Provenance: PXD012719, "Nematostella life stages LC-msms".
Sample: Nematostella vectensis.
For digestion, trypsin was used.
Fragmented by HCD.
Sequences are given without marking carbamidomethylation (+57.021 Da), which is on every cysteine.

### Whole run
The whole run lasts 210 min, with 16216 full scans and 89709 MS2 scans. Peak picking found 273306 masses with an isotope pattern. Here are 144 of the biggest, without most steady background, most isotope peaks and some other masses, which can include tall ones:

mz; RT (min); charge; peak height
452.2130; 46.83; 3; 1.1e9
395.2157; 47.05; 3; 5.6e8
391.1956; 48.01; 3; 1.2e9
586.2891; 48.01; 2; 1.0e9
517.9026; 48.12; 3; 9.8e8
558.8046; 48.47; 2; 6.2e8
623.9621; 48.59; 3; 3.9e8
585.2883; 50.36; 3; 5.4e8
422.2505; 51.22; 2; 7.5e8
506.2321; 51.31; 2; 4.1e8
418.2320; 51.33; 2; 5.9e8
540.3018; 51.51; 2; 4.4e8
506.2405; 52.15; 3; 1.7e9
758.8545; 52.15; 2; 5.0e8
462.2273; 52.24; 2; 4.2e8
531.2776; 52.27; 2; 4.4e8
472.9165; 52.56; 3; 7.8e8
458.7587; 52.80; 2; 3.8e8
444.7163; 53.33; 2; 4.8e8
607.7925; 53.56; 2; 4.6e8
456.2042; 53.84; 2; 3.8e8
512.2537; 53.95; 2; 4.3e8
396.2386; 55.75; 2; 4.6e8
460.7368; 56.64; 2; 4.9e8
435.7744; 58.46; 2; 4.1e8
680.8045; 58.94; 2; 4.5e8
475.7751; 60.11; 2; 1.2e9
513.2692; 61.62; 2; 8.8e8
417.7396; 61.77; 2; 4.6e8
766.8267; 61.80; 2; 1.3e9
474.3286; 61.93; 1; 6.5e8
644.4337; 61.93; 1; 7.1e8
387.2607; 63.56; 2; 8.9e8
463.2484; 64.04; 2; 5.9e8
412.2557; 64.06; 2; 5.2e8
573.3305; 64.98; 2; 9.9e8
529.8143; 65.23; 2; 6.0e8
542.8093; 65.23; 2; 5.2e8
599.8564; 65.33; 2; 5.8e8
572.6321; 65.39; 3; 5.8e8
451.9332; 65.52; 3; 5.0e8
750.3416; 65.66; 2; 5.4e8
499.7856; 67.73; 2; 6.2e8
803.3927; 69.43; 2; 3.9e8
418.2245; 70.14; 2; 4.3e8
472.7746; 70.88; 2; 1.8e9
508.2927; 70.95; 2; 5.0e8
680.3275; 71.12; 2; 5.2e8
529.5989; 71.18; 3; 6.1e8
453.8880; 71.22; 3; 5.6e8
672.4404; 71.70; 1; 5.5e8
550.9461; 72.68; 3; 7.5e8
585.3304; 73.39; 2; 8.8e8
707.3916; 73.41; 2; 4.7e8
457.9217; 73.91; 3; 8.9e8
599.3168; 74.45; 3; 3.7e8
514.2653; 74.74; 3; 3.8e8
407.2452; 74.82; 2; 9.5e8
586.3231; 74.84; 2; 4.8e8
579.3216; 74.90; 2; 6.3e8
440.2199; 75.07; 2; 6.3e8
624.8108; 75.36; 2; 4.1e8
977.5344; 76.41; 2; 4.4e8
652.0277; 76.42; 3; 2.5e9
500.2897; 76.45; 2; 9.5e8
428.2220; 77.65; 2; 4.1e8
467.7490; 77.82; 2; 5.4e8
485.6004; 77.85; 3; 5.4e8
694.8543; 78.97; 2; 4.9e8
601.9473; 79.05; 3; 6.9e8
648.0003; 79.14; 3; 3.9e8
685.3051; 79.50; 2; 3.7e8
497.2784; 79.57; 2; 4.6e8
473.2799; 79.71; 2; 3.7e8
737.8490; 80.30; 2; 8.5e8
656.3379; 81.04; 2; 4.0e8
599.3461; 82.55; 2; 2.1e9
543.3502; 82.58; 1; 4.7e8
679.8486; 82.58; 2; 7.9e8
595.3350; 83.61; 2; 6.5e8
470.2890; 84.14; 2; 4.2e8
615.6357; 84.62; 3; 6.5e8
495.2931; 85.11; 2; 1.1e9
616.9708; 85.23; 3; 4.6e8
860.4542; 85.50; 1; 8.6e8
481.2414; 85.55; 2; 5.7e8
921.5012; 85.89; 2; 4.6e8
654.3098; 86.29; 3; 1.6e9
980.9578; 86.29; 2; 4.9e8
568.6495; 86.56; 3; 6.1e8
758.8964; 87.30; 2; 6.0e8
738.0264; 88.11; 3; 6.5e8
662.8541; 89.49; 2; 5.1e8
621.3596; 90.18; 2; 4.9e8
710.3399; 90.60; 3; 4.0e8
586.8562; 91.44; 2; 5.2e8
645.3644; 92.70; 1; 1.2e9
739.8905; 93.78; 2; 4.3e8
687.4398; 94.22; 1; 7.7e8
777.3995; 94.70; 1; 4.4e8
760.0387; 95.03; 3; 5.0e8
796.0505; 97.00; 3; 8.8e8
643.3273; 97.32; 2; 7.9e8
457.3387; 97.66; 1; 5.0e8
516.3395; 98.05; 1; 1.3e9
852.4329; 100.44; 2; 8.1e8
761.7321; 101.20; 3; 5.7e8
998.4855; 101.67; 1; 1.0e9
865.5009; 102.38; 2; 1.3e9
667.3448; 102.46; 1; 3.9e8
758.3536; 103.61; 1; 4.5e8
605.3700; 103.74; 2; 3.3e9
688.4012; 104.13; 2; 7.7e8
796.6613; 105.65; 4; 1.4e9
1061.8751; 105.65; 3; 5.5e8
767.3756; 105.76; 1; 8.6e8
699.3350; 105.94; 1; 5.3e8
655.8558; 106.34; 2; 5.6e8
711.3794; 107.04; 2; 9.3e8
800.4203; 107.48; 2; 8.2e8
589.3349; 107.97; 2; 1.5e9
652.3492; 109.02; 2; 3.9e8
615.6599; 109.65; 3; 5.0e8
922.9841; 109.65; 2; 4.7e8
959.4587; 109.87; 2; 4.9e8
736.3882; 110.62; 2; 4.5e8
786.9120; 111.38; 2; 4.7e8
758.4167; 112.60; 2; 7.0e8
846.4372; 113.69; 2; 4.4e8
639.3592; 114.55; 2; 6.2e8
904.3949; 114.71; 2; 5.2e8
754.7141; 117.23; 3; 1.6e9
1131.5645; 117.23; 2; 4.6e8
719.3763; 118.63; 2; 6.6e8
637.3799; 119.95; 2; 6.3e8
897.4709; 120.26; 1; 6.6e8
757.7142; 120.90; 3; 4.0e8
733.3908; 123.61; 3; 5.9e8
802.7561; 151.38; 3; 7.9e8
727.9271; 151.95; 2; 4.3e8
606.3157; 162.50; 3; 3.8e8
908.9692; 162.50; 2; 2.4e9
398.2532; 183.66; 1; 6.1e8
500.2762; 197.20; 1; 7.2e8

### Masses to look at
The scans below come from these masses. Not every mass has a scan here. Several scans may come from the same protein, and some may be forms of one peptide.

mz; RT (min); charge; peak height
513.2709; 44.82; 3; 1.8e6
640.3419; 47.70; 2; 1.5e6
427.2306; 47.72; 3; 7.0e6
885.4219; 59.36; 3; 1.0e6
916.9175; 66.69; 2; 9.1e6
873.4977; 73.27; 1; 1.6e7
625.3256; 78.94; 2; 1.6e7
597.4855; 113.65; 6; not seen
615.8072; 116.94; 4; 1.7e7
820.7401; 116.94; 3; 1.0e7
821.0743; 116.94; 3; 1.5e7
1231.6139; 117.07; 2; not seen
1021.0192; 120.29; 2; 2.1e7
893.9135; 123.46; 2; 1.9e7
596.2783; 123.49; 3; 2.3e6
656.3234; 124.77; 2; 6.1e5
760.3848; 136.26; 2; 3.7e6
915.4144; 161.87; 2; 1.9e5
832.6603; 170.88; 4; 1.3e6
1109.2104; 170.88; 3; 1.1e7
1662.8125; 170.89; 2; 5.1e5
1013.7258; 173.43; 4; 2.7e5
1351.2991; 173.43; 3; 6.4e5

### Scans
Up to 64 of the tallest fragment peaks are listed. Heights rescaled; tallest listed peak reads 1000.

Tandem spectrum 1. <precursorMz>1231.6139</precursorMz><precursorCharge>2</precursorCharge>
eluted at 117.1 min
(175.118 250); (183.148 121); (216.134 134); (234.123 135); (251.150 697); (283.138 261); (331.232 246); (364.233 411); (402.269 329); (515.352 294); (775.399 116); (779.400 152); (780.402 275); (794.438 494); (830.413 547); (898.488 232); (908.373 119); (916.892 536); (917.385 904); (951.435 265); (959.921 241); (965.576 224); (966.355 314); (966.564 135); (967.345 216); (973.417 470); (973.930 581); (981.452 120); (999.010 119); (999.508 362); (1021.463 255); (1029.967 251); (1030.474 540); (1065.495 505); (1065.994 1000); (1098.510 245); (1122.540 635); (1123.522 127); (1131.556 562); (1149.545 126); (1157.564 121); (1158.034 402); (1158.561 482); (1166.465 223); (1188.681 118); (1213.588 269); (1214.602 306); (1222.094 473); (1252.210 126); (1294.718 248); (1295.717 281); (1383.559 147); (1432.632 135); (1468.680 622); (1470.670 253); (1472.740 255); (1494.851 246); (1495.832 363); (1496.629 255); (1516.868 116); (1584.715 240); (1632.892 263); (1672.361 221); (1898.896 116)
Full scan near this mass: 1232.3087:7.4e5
Interpretation: SGGFDSDYHSLSEIHAEILALAK via the M+2 peak
Confidence: 90%
Fragment ions:
331.232 y3
402.269 y4
515.352 y5
916.892 b17++
965.576 y9
966.355 b9
973.417 b18++
999.010 y18++
999.508 y18++ iso1
1029.967 b19++
1030.474 b19++ iso1
1065.495 b20++
1065.994 b20++ iso1
1149.545 y21-H2O++
1157.564 b22++
1158.561 y21++
1166.465 b11
1222.094 parent-NH3++
1294.718 y12
1295.717 y12 iso1
1494.851 y14

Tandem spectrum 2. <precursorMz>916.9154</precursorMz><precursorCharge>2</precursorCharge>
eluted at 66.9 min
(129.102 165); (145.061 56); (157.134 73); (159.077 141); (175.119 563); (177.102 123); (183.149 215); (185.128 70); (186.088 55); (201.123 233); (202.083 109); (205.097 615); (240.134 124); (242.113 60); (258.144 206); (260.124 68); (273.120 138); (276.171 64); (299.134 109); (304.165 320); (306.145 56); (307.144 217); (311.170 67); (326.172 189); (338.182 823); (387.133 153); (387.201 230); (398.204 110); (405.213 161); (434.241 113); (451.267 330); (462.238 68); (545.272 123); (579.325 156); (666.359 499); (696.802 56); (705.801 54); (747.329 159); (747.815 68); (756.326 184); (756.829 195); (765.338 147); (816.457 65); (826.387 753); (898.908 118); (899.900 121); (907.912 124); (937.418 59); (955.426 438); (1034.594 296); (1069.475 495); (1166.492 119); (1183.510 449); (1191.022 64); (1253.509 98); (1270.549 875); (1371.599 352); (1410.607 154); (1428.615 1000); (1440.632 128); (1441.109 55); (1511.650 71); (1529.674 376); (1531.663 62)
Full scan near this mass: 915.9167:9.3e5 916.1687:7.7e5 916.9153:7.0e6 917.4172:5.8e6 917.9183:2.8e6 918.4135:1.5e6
Interpretation: FGVTGTSNNECSQIYR
Confidence: 99%
Fragment ions:
159.077 TG internal
175.119 y1
177.102 a2
201.123 VT internal
202.083 SN internal
205.097 b2
240.134 GVT-H2O internal
242.113 TGT-H2O internal
258.144 GVT internal
260.124 TGT internal
276.171 a3
304.165 b3
338.182 y2
387.201 b4-H2O
405.213 b4
434.241 y3-NH3
451.267 y3
462.238 b5
545.272 b6-H2O
579.325 y4
666.359 y5
705.801 y12-H2O++
747.329 b8-NH3
756.326 y13-H2O++
756.829 y13-NH3++
765.338 y13++
826.387 y6
907.912 parent-H2O++
937.418 y7-H2O
955.426 y7
1069.475 y8
1166.492 y9-NH3
1183.510 y9
1253.509 y10-NH3
1270.549 y10
1371.599 y11
1410.607 y12-H2O
1428.615 y12
1511.650 y13-H2O
1529.674 y13

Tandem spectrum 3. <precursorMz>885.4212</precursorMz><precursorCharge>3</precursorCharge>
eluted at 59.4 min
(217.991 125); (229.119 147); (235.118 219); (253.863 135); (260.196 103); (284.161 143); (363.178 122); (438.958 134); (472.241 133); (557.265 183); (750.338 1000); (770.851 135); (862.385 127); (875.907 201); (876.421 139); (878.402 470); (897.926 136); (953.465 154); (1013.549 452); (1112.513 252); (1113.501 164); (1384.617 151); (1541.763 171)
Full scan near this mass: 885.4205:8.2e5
Interpretation: LGTSDRGAEGVVEGVN[Deamidated]PHQPGYEER
Confidence: 30%
Alternative assignments: LGTSDRGAEGVVEGVNPHQPGYEER via the M+1 peak, 25%
Fragment ions under the best match:
363.178 PHQ internal
750.338 y6
875.907 y16-NH3++
878.402 y7
1112.513 y9

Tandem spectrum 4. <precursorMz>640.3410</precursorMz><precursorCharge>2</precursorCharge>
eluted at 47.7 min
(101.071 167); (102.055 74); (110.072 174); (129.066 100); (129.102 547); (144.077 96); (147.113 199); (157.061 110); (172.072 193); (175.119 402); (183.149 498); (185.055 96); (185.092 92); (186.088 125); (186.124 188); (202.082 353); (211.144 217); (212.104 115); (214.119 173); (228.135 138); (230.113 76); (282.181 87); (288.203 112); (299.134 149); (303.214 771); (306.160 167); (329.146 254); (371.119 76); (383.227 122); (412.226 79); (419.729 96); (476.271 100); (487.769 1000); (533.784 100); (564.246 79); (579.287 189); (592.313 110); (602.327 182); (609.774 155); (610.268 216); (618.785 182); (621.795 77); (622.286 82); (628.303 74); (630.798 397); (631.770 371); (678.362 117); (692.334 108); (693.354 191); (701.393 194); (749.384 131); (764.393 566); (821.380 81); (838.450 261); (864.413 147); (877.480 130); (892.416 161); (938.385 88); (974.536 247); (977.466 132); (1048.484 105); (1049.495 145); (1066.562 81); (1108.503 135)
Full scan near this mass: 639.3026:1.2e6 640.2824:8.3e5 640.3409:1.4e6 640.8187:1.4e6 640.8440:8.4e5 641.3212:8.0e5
Interpretation: NVDIHVSPDKR
Confidence: 99%
Fragment ions:
110.072 H immonium
175.119 y1
186.124 a2
214.119 b2
303.214 y2
329.146 b3
419.729 y7++
476.271 y8++
533.784 y9++
579.287 b5
602.327 y5
678.362 b6
701.393 y6
838.450 y7
977.466 b9
1066.562 y9

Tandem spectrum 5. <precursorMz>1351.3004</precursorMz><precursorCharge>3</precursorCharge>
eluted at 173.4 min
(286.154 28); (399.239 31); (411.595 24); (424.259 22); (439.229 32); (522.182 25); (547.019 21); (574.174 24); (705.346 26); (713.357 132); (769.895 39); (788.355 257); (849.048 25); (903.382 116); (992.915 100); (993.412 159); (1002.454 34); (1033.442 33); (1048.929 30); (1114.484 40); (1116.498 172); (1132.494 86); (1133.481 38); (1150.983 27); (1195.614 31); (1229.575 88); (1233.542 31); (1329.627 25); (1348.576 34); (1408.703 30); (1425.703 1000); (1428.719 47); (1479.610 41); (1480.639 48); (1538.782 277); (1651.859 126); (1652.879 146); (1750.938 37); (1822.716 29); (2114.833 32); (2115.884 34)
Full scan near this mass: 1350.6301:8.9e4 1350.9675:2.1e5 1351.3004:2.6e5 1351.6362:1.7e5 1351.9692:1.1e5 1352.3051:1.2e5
Interpretation: ILETGDSDSDVTDMLDNYEWVILPVLNVDGYEYTR via the M+2 peak
Confidence: 75%
Alternative assignments: ILETGDSDSDVTDMLDN[Deamidated]YEWVILPVLNVDGYEYTR via the M+1 peak, 10%
Fragment ions under the best match:
286.154 WV internal
399.239 WVI internal
439.229 y3
522.182 DNYE internal
713.357 y12++
769.895 y13++
788.355 y6
903.382 y7
1002.454 y8
1033.442 b10
1114.484 b11-H2O
1116.498 y9
1132.494 b11
1229.575 y10
1233.542 b12
1348.576 b13
1425.703 y12
1479.610 b14
1538.782 y13
1651.859 y14
1750.938 y15

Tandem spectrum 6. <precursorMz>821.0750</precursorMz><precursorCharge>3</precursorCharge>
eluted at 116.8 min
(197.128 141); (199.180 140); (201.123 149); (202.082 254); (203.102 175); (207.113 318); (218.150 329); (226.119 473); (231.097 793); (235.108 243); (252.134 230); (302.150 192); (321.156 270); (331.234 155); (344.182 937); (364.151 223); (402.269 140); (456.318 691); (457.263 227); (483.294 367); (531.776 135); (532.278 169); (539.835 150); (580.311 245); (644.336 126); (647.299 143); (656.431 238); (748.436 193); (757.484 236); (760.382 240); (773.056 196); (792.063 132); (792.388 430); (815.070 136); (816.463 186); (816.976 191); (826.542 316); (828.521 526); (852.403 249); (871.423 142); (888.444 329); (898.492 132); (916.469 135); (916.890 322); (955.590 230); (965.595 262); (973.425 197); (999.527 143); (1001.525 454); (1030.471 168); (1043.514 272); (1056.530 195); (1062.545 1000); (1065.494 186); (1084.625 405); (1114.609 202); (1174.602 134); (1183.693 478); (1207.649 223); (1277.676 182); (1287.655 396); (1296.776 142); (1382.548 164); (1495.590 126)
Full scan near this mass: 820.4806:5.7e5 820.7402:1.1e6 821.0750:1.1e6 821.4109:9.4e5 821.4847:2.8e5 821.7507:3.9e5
Interpretation: SGGFDSDYHSLSEIHAEILALAK via the M+1 peak
Confidence: 99%
Fragment ions:
201.123 y2-NH3
202.082 b3
218.150 y2
331.234 y3
402.269 y4
483.294 y9++
539.835 y10++
757.484 y7
815.070 parent-NH3+++
816.463 y15++
828.521 y8
916.890 b17++
973.425 b18++
1056.530 y19++
1065.494 b20++
1382.548 b13

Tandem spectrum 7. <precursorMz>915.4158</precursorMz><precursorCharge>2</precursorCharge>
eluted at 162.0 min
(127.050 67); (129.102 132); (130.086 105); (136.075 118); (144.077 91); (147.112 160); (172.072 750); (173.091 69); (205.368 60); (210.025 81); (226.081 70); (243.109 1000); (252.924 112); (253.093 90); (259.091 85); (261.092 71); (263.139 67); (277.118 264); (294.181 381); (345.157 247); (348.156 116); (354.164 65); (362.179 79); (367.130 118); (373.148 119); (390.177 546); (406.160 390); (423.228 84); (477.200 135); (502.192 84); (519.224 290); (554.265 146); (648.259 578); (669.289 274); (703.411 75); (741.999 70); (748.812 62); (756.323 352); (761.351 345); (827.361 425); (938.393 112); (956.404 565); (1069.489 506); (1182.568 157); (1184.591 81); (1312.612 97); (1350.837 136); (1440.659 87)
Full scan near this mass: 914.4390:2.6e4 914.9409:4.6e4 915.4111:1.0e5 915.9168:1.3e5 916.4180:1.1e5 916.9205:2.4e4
Interpretation: [Carbamyl]-QAFEELLEASDMEFK
Confidence: 90%
Fragment ions:
129.102 y1-H2O
130.086 y1-NH3
144.077 a1
147.112 y1
172.072 b1
226.081 b2-NH3
243.109 b2
259.091 EE internal
261.092 ME internal
277.118 FE internal
294.181 y2
348.156 AFE internal
362.179 a3
373.148 b3-NH3
390.177 b3
406.160 FEE internal
423.228 y3
477.200 AFEE internal
502.192 b4-NH3
519.224 b4
554.265 y4
648.259 b5
669.289 y5
756.323 y6
761.351 b6
827.361 y7
938.393 y8-H2O
956.404 y8
1069.489 y9
1182.568 y10
1440.659 y12

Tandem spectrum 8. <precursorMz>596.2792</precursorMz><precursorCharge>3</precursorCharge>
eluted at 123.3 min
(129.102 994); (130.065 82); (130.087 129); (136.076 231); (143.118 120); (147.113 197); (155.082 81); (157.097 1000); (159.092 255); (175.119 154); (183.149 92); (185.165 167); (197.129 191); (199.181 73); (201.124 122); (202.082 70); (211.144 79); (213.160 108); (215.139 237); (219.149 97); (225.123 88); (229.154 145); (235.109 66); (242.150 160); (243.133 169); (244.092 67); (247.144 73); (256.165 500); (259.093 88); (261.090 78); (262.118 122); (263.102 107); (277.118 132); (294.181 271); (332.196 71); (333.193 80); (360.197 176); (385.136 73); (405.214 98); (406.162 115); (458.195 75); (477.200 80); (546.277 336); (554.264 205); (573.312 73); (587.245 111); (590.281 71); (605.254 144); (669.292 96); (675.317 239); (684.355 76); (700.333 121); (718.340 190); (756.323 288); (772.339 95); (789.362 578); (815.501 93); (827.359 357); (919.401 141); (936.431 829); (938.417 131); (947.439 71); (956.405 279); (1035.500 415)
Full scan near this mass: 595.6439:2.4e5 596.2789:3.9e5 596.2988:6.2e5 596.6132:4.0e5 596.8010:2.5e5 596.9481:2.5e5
Relative to scan 7, this peptide measures about 43.00 Da lighter. Shared peaks include scan 7's y1, y2, y4, y5, y6, y7 and y8. Shifted by that mass: that scan's b5 to 605.254, b6 to 718.340.
Interpretation: QAFEELLEASDMEFK
Confidence: 99%
Fragment ions:
129.102 y1-H2O
130.087 y1-NH3
147.113 y1
294.181 y2
405.214 y3-H2O
406.162 FEE internal
477.200 AFEE internal
554.264 y4
587.245 b5-H2O
605.254 b5
669.292 y5
700.333 b6-H2O
718.340 b6
756.323 y6
827.359 y7
956.405 y8

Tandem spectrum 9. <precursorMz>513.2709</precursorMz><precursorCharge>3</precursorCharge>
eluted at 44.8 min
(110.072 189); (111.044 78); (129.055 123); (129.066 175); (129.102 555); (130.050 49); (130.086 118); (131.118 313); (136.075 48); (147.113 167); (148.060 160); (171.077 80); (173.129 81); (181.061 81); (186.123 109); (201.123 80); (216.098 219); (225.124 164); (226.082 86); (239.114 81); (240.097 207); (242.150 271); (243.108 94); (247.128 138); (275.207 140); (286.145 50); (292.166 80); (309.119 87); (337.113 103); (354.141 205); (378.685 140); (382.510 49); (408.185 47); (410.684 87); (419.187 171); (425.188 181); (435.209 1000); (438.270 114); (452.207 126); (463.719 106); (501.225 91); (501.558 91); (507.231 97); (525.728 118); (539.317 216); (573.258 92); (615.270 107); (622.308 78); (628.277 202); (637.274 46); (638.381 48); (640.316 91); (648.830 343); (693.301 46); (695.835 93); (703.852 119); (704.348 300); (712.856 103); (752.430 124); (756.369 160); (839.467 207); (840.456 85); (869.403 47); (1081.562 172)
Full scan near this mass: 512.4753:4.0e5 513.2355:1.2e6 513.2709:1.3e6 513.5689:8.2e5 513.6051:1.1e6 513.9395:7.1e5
Interpretation: IQSQNQSNVTYKK
Confidence: 99%
Fragment ions:
129.102 y1-H2O
130.086 y1-NH3
136.075 Y immonium
147.113 y1
225.124 b2-NH3
242.150 b2
275.207 y2
438.270 y3
539.317 y4
638.381 y5
640.316 y11-NH3++
648.830 y11++
703.852 y12-H2O++
704.348 y12-NH3++
712.856 y12++
752.430 y6
839.467 y7
1081.562 y9

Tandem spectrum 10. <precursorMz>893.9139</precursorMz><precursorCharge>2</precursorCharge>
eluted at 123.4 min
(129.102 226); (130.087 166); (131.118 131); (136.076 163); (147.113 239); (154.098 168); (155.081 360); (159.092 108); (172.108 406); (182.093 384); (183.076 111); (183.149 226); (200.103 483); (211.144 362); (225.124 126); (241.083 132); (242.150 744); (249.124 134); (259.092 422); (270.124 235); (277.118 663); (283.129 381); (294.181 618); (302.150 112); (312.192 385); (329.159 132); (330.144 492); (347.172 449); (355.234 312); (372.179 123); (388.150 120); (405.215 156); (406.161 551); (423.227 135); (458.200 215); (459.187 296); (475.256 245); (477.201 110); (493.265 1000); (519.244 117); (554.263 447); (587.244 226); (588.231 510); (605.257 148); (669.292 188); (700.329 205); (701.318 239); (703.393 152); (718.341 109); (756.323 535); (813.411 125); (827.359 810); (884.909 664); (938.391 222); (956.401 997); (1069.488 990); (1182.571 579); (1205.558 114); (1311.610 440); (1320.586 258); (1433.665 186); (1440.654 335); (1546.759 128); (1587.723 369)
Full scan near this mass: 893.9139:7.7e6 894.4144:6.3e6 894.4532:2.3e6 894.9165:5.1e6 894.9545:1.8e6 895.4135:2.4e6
The same neutral mass as scan 8, in a different charge state and at about the same time. Shared peaks include that scan's b6, y1, y2, y4, y5, y6, y7 and y8.
Interpretation: QAFEELLEASDMEFK
Confidence: 99%
Fragment ions:
129.102 y1-H2O
130.087 y1-NH3
147.113 y1
172.108 a2
182.093 b2-H2O
183.076 b2-NH3
200.103 b2
241.083 EE-H2O internal
249.124 FE-CO internal
259.092 EE internal
277.118 FE internal
294.181 y2
329.159 b3-H2O
330.144 b3-NH3
347.172 b3
372.179 EEL internal
388.150 FEE-H2O internal
405.215 y3-H2O
406.161 FEE internal
423.227 y3
458.200 b4-H2O
459.187 b4-NH3
477.201 AFEE internal
519.244 FEEL internal
554.263 y4
587.244 b5-H2O
588.231 b5-NH3
605.257 b5
669.292 y5
700.329 b6-H2O
701.318 b6-NH3
718.341 b6
756.323 y6
813.411 b7-H2O
827.359 y7
884.909 parent-H2O++
938.391 y8-H2O
956.401 y8
1069.488 y9
1182.571 y10
1311.610 y11
1440.654 y12
1587.723 y13

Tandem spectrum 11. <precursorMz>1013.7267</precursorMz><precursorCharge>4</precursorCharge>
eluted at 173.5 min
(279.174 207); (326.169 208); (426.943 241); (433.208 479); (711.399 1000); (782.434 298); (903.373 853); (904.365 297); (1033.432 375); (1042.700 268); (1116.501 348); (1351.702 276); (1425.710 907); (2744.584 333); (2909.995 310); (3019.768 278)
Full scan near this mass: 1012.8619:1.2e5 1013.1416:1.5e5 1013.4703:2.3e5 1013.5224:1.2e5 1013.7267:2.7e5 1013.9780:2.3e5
Interpretation: ILETGDSDSDVTDMLDNYEWVILPVLNVDGYEYTR via the M+2 peak
Confidence: 50%
Alternative assignments: ILETGDSDSDVTDMLDN[Deamidated]YEWVILPVLNVDGYEYTR via the M+1 peak, 10%
Fragment ions under the best match:
903.373 y7
1033.432 b10
1116.501 y9
1425.710 y12

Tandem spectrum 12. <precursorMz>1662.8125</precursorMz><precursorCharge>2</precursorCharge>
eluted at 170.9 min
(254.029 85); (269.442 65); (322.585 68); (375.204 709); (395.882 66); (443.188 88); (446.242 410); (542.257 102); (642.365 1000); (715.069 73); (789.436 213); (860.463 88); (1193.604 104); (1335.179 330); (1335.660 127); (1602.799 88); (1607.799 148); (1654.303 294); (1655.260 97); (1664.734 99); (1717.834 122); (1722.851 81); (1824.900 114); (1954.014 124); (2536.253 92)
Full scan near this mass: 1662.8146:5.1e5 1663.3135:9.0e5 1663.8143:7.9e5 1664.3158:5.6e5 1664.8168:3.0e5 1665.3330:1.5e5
Interpretation: DQAQVDFLDDLLKTDGELDFWAFPVAPMK
Confidence: 90%
Fragment ions:
375.204 y3
443.188 b4
446.242 y4
542.257 b5
642.365 y6
789.436 y7
860.463 y8
1193.604 y10
1602.799 b14
1607.799 y14
1654.303 parent-NH3++
1717.834 b15
1722.851 y15

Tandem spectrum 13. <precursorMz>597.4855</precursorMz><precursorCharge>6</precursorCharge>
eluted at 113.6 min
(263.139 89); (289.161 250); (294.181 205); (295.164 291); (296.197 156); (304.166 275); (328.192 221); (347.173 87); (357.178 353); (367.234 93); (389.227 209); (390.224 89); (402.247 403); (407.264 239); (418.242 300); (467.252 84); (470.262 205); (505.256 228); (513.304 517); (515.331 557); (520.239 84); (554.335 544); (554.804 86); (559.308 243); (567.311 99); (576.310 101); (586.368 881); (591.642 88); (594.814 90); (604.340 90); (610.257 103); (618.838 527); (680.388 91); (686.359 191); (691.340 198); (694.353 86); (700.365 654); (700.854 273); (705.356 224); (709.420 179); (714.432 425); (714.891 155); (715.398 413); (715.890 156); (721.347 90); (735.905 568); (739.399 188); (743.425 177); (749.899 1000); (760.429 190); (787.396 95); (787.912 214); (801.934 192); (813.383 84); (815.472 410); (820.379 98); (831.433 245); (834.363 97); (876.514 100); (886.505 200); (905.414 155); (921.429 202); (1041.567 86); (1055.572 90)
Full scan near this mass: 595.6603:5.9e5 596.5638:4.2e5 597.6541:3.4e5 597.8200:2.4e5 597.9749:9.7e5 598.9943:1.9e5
Interpretation: not identified

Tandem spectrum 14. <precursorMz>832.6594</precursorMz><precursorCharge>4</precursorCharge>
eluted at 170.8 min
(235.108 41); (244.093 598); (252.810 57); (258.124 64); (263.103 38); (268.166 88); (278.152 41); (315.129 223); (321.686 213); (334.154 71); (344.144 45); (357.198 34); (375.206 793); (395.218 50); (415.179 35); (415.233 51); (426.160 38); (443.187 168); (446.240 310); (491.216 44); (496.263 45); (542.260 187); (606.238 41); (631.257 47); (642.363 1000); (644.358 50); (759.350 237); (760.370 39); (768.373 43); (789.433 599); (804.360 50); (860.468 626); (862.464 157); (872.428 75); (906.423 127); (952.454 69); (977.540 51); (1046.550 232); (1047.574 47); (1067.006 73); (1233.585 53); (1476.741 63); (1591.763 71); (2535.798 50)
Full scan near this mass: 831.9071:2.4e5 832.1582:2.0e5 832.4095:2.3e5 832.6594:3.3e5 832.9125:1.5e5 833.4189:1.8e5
Interpretation: DQAQVDFLDDLLKTDGELDFWAFPVAPMK via the M+3 peak
Confidence: 90%
Fragment ions:
235.108 DF-CO internal
244.093 b2
258.124 WA internal
263.103 DF internal
268.166 PVA internal
278.152 y2
315.129 b3
321.686 y6++
334.154 FW internal
344.144 LDD internal
357.198 y3-H2O
375.206 y3
395.218 y7++
415.233 AFPV internal
426.160 b4-NH3
443.187 b4
446.240 y4
491.216 DFLD internal
542.260 b5
642.363 y6
789.433 y7
804.360 b7
860.468 y8
952.454 b17++
1046.550 y9

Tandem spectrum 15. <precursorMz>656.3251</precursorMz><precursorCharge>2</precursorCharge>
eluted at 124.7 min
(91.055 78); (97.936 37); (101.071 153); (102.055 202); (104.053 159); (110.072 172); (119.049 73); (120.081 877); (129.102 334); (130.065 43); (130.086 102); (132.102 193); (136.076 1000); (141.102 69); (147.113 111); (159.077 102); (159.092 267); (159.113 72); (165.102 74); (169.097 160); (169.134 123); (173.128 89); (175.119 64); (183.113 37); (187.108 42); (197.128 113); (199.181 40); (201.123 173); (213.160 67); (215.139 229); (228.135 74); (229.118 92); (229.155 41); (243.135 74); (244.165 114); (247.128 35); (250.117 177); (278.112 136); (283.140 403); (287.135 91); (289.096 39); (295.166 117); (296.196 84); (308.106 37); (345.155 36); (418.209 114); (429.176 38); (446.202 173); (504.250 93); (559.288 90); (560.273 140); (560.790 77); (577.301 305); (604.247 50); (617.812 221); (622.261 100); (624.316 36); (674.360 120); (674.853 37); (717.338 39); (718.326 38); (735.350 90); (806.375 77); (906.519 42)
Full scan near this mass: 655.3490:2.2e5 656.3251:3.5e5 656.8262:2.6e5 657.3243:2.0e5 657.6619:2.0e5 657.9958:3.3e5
Interpretation: TGQFGMIPANYL
Confidence: 99%
Fragment ions:
101.071 Q immonium
104.053 M immonium
120.081 F immonium
132.102 y1
136.076 Y immonium
159.077 b2
283.140 PAN internal
287.135 b3
295.166 y2
446.202 PANY internal
560.273 y5-NH3
577.301 y5
622.261 b6
717.338 b7-H2O
718.326 b7-NH3
735.350 b7

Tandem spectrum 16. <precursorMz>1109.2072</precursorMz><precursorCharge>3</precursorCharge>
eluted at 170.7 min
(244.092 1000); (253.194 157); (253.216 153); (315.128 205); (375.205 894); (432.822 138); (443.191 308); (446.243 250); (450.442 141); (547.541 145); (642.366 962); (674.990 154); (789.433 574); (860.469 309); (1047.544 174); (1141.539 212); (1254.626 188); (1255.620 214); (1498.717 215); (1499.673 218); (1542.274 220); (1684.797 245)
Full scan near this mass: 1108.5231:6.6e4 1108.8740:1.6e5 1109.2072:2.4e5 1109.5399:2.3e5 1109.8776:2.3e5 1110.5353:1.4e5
Interpretation: DQAQVDFLDDLLKTDGELDFWAFPVAPMK via the M+1 peak
Confidence: 90%
Fragment ions:
244.092 b2
315.128 b3
375.205 y3
443.191 b4
446.243 y4
642.366 y6
789.433 y7
860.469 y8

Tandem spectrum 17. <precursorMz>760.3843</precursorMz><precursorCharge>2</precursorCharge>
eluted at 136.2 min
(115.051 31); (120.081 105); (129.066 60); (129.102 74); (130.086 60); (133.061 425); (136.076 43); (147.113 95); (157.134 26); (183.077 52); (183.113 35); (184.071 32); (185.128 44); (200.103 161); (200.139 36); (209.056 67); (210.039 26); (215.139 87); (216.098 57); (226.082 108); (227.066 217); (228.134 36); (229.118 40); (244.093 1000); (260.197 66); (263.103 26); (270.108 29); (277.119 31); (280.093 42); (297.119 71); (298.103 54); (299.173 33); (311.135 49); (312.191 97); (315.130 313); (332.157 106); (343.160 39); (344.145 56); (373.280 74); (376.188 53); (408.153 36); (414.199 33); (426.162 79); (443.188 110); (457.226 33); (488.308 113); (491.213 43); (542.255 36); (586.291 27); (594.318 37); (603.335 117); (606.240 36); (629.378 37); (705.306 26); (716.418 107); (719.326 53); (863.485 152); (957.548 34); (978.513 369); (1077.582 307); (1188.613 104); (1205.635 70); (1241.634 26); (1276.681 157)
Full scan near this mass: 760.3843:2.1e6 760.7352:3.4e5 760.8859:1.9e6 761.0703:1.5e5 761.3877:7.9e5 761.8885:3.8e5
Interpretation: DQAQVDFLDDLLK
Confidence: 99%
Fragment ions:
120.081 F immonium
129.102 y1-H2O
130.086 y1-NH3
147.113 y1
200.103 QA internal
200.139 QV-CO internal
216.098 a2
226.082 b2-H2O
227.066 b2-NH3
228.134 QV internal
229.118 LD internal
244.093 b2
260.197 y2
263.103 DF internal
297.119 b3-H2O
298.103 b3-NH3
299.173 AQV internal
315.130 b3
343.160 QVD internal
344.145 LDD internal
373.280 y3
376.188 DFL internal
414.199 AQVD internal
426.162 b4-NH3
443.188 b4
457.226 LDDL internal
488.308 y4
491.213 DFLD internal
542.255 b5
594.318 y10-H2O++
603.335 y5
716.418 y6
863.485 y7
978.513 y8
1077.582 y9
1188.613 y10-NH3
1205.635 y10
1276.681 y11

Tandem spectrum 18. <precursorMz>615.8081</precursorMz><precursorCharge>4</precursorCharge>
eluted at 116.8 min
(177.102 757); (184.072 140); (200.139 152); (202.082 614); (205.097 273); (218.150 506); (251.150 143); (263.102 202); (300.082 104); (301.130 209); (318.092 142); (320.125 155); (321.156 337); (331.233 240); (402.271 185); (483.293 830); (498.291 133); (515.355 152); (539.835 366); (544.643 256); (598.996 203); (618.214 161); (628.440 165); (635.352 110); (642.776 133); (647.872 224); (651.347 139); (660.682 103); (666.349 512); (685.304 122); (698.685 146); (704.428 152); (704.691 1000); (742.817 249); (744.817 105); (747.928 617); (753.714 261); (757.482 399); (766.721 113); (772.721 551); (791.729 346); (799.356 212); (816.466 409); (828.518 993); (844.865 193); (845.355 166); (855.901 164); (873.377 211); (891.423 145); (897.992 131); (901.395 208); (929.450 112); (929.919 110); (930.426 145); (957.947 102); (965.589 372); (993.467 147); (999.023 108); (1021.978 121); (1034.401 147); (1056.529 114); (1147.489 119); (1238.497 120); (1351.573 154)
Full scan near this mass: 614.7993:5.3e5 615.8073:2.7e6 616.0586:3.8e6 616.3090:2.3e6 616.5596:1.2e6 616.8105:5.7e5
Interpretation: SGGFDSDYHSLSEIHAEILALAK
Confidence: 99%
Fragment ions:
177.102 GF-CO internal
184.072 b3-H2O
200.139 y2-H2O
202.082 b3
205.097 GF internal
218.150 y2
251.150 IH internal
263.102 FD internal
300.082 DSD-H2O internal
301.130 YH internal
318.092 DSD internal
320.125 GFD internal
331.233 y3
402.271 y4
483.293 y9++
515.355 y5
539.835 y10++
544.643 y15+++
598.996 y16+++
628.440 y6
647.872 y12++
666.349 y18+++
704.691 y19+++
747.928 y14++
753.714 y20+++
757.482 y7
772.721 y21+++
791.729 y22+++
816.466 y15++
828.518 y8
897.992 y16++
999.023 y18++
1056.529 y19++

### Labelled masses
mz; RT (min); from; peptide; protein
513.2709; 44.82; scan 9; IQSQNQSNVTYKK; lasp2
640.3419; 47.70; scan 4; NVDIHVSPDKR; Peptidase M14 domain-containing protein (A7RNH8)
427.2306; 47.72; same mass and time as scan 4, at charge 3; NVDIHVSPDKR; Peptidase M14 domain-containing protein (A7RNH8)
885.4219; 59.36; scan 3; LGTSDRGAEGVVEGVN[Deamidated]PHQPGYEER (only a guess); lasp2, if the peptide is right
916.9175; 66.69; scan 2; FGVTGTSNNECSQIYR; Peptidase M14 domain-containing protein (A7RNH8)
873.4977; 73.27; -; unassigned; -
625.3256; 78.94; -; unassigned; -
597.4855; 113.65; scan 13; unassigned; -
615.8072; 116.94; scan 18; SGGFDSDYHSLSEIHAEILALAK; Peptidase M14 domain-containing protein (A7RNH8)
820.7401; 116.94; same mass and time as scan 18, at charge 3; SGGFDSDYHSLSEIHAEILALAK; Peptidase M14 domain-containing protein (A7RNH8)
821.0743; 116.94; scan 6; SGGFDSDYHSLSEIHAEILALAK via the M+1 peak; Peptidase M14 domain-containing protein (A7RNH8)
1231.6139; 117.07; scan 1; SGGFDSDYHSLSEIHAEILALAK via the M+2 peak; Peptidase M14 domain-containing protein (A7RNH8)
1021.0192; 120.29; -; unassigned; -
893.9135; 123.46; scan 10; QAFEELLEASDMEFK; Peptidase M14 domain-containing protein (A7RNH8)
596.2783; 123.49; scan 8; QAFEELLEASDMEFK; Peptidase M14 domain-containing protein (A7RNH8)
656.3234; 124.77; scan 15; TGQFGMIPANYL; lasp2
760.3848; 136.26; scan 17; DQAQVDFLDDLLK; Peptidase M14 domain-containing protein (A7RNH8)
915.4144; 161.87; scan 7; [Carbamyl]-QAFEELLEASDMEFK; Peptidase M14 domain-containing protein (A7RNH8)
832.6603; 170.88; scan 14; DQAQVDFLDDLLKTDGELDFWAFPVAPMK via the M+3 peak; Peptidase M14 domain-containing protein (A7RNH8)
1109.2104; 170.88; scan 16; DQAQVDFLDDLLKTDGELDFWAFPVAPMK via the M+1 peak; Peptidase M14 domain-containing protein (A7RNH8)
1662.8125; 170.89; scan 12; DQAQVDFLDDLLKTDGELDFWAFPVAPMK; Peptidase M14 domain-containing protein (A7RNH8)
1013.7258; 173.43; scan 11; ILETGDSDSDVTDMLDNYEWVILPVLNVDGYEYTR via the M+2 peak (uncertain); Peptidase M14 domain-containing protein (A7RNH8), if the peptide is right
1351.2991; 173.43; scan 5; ILETGDSDSDVTDMLDNYEWVILPVLNVDGYEYTR via the M+2 peak (uncertain); Peptidase M14 domain-containing protein (A7RNH8)

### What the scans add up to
- Scans 1, 2, 4, 5, 6, 7, 8, 10, 12, 14, 16, 17 and 18: 7 peptides of Peptidase M14 domain-containing protein (NEMVEDRAFT_v1g199717, A7RNH8). These scans cover residues 34-88, 107-129, 154-188 and 217-232 of its 373 residues. Scan 11 may belong here too.
- Scans 9 and 15: 2 peptides of LIM and SH3 domain protein 2 (lasp2, I2G9D1). These scans cover residues 76-88 and 229-240 of its 243 residues. Scan 3 may belong here too.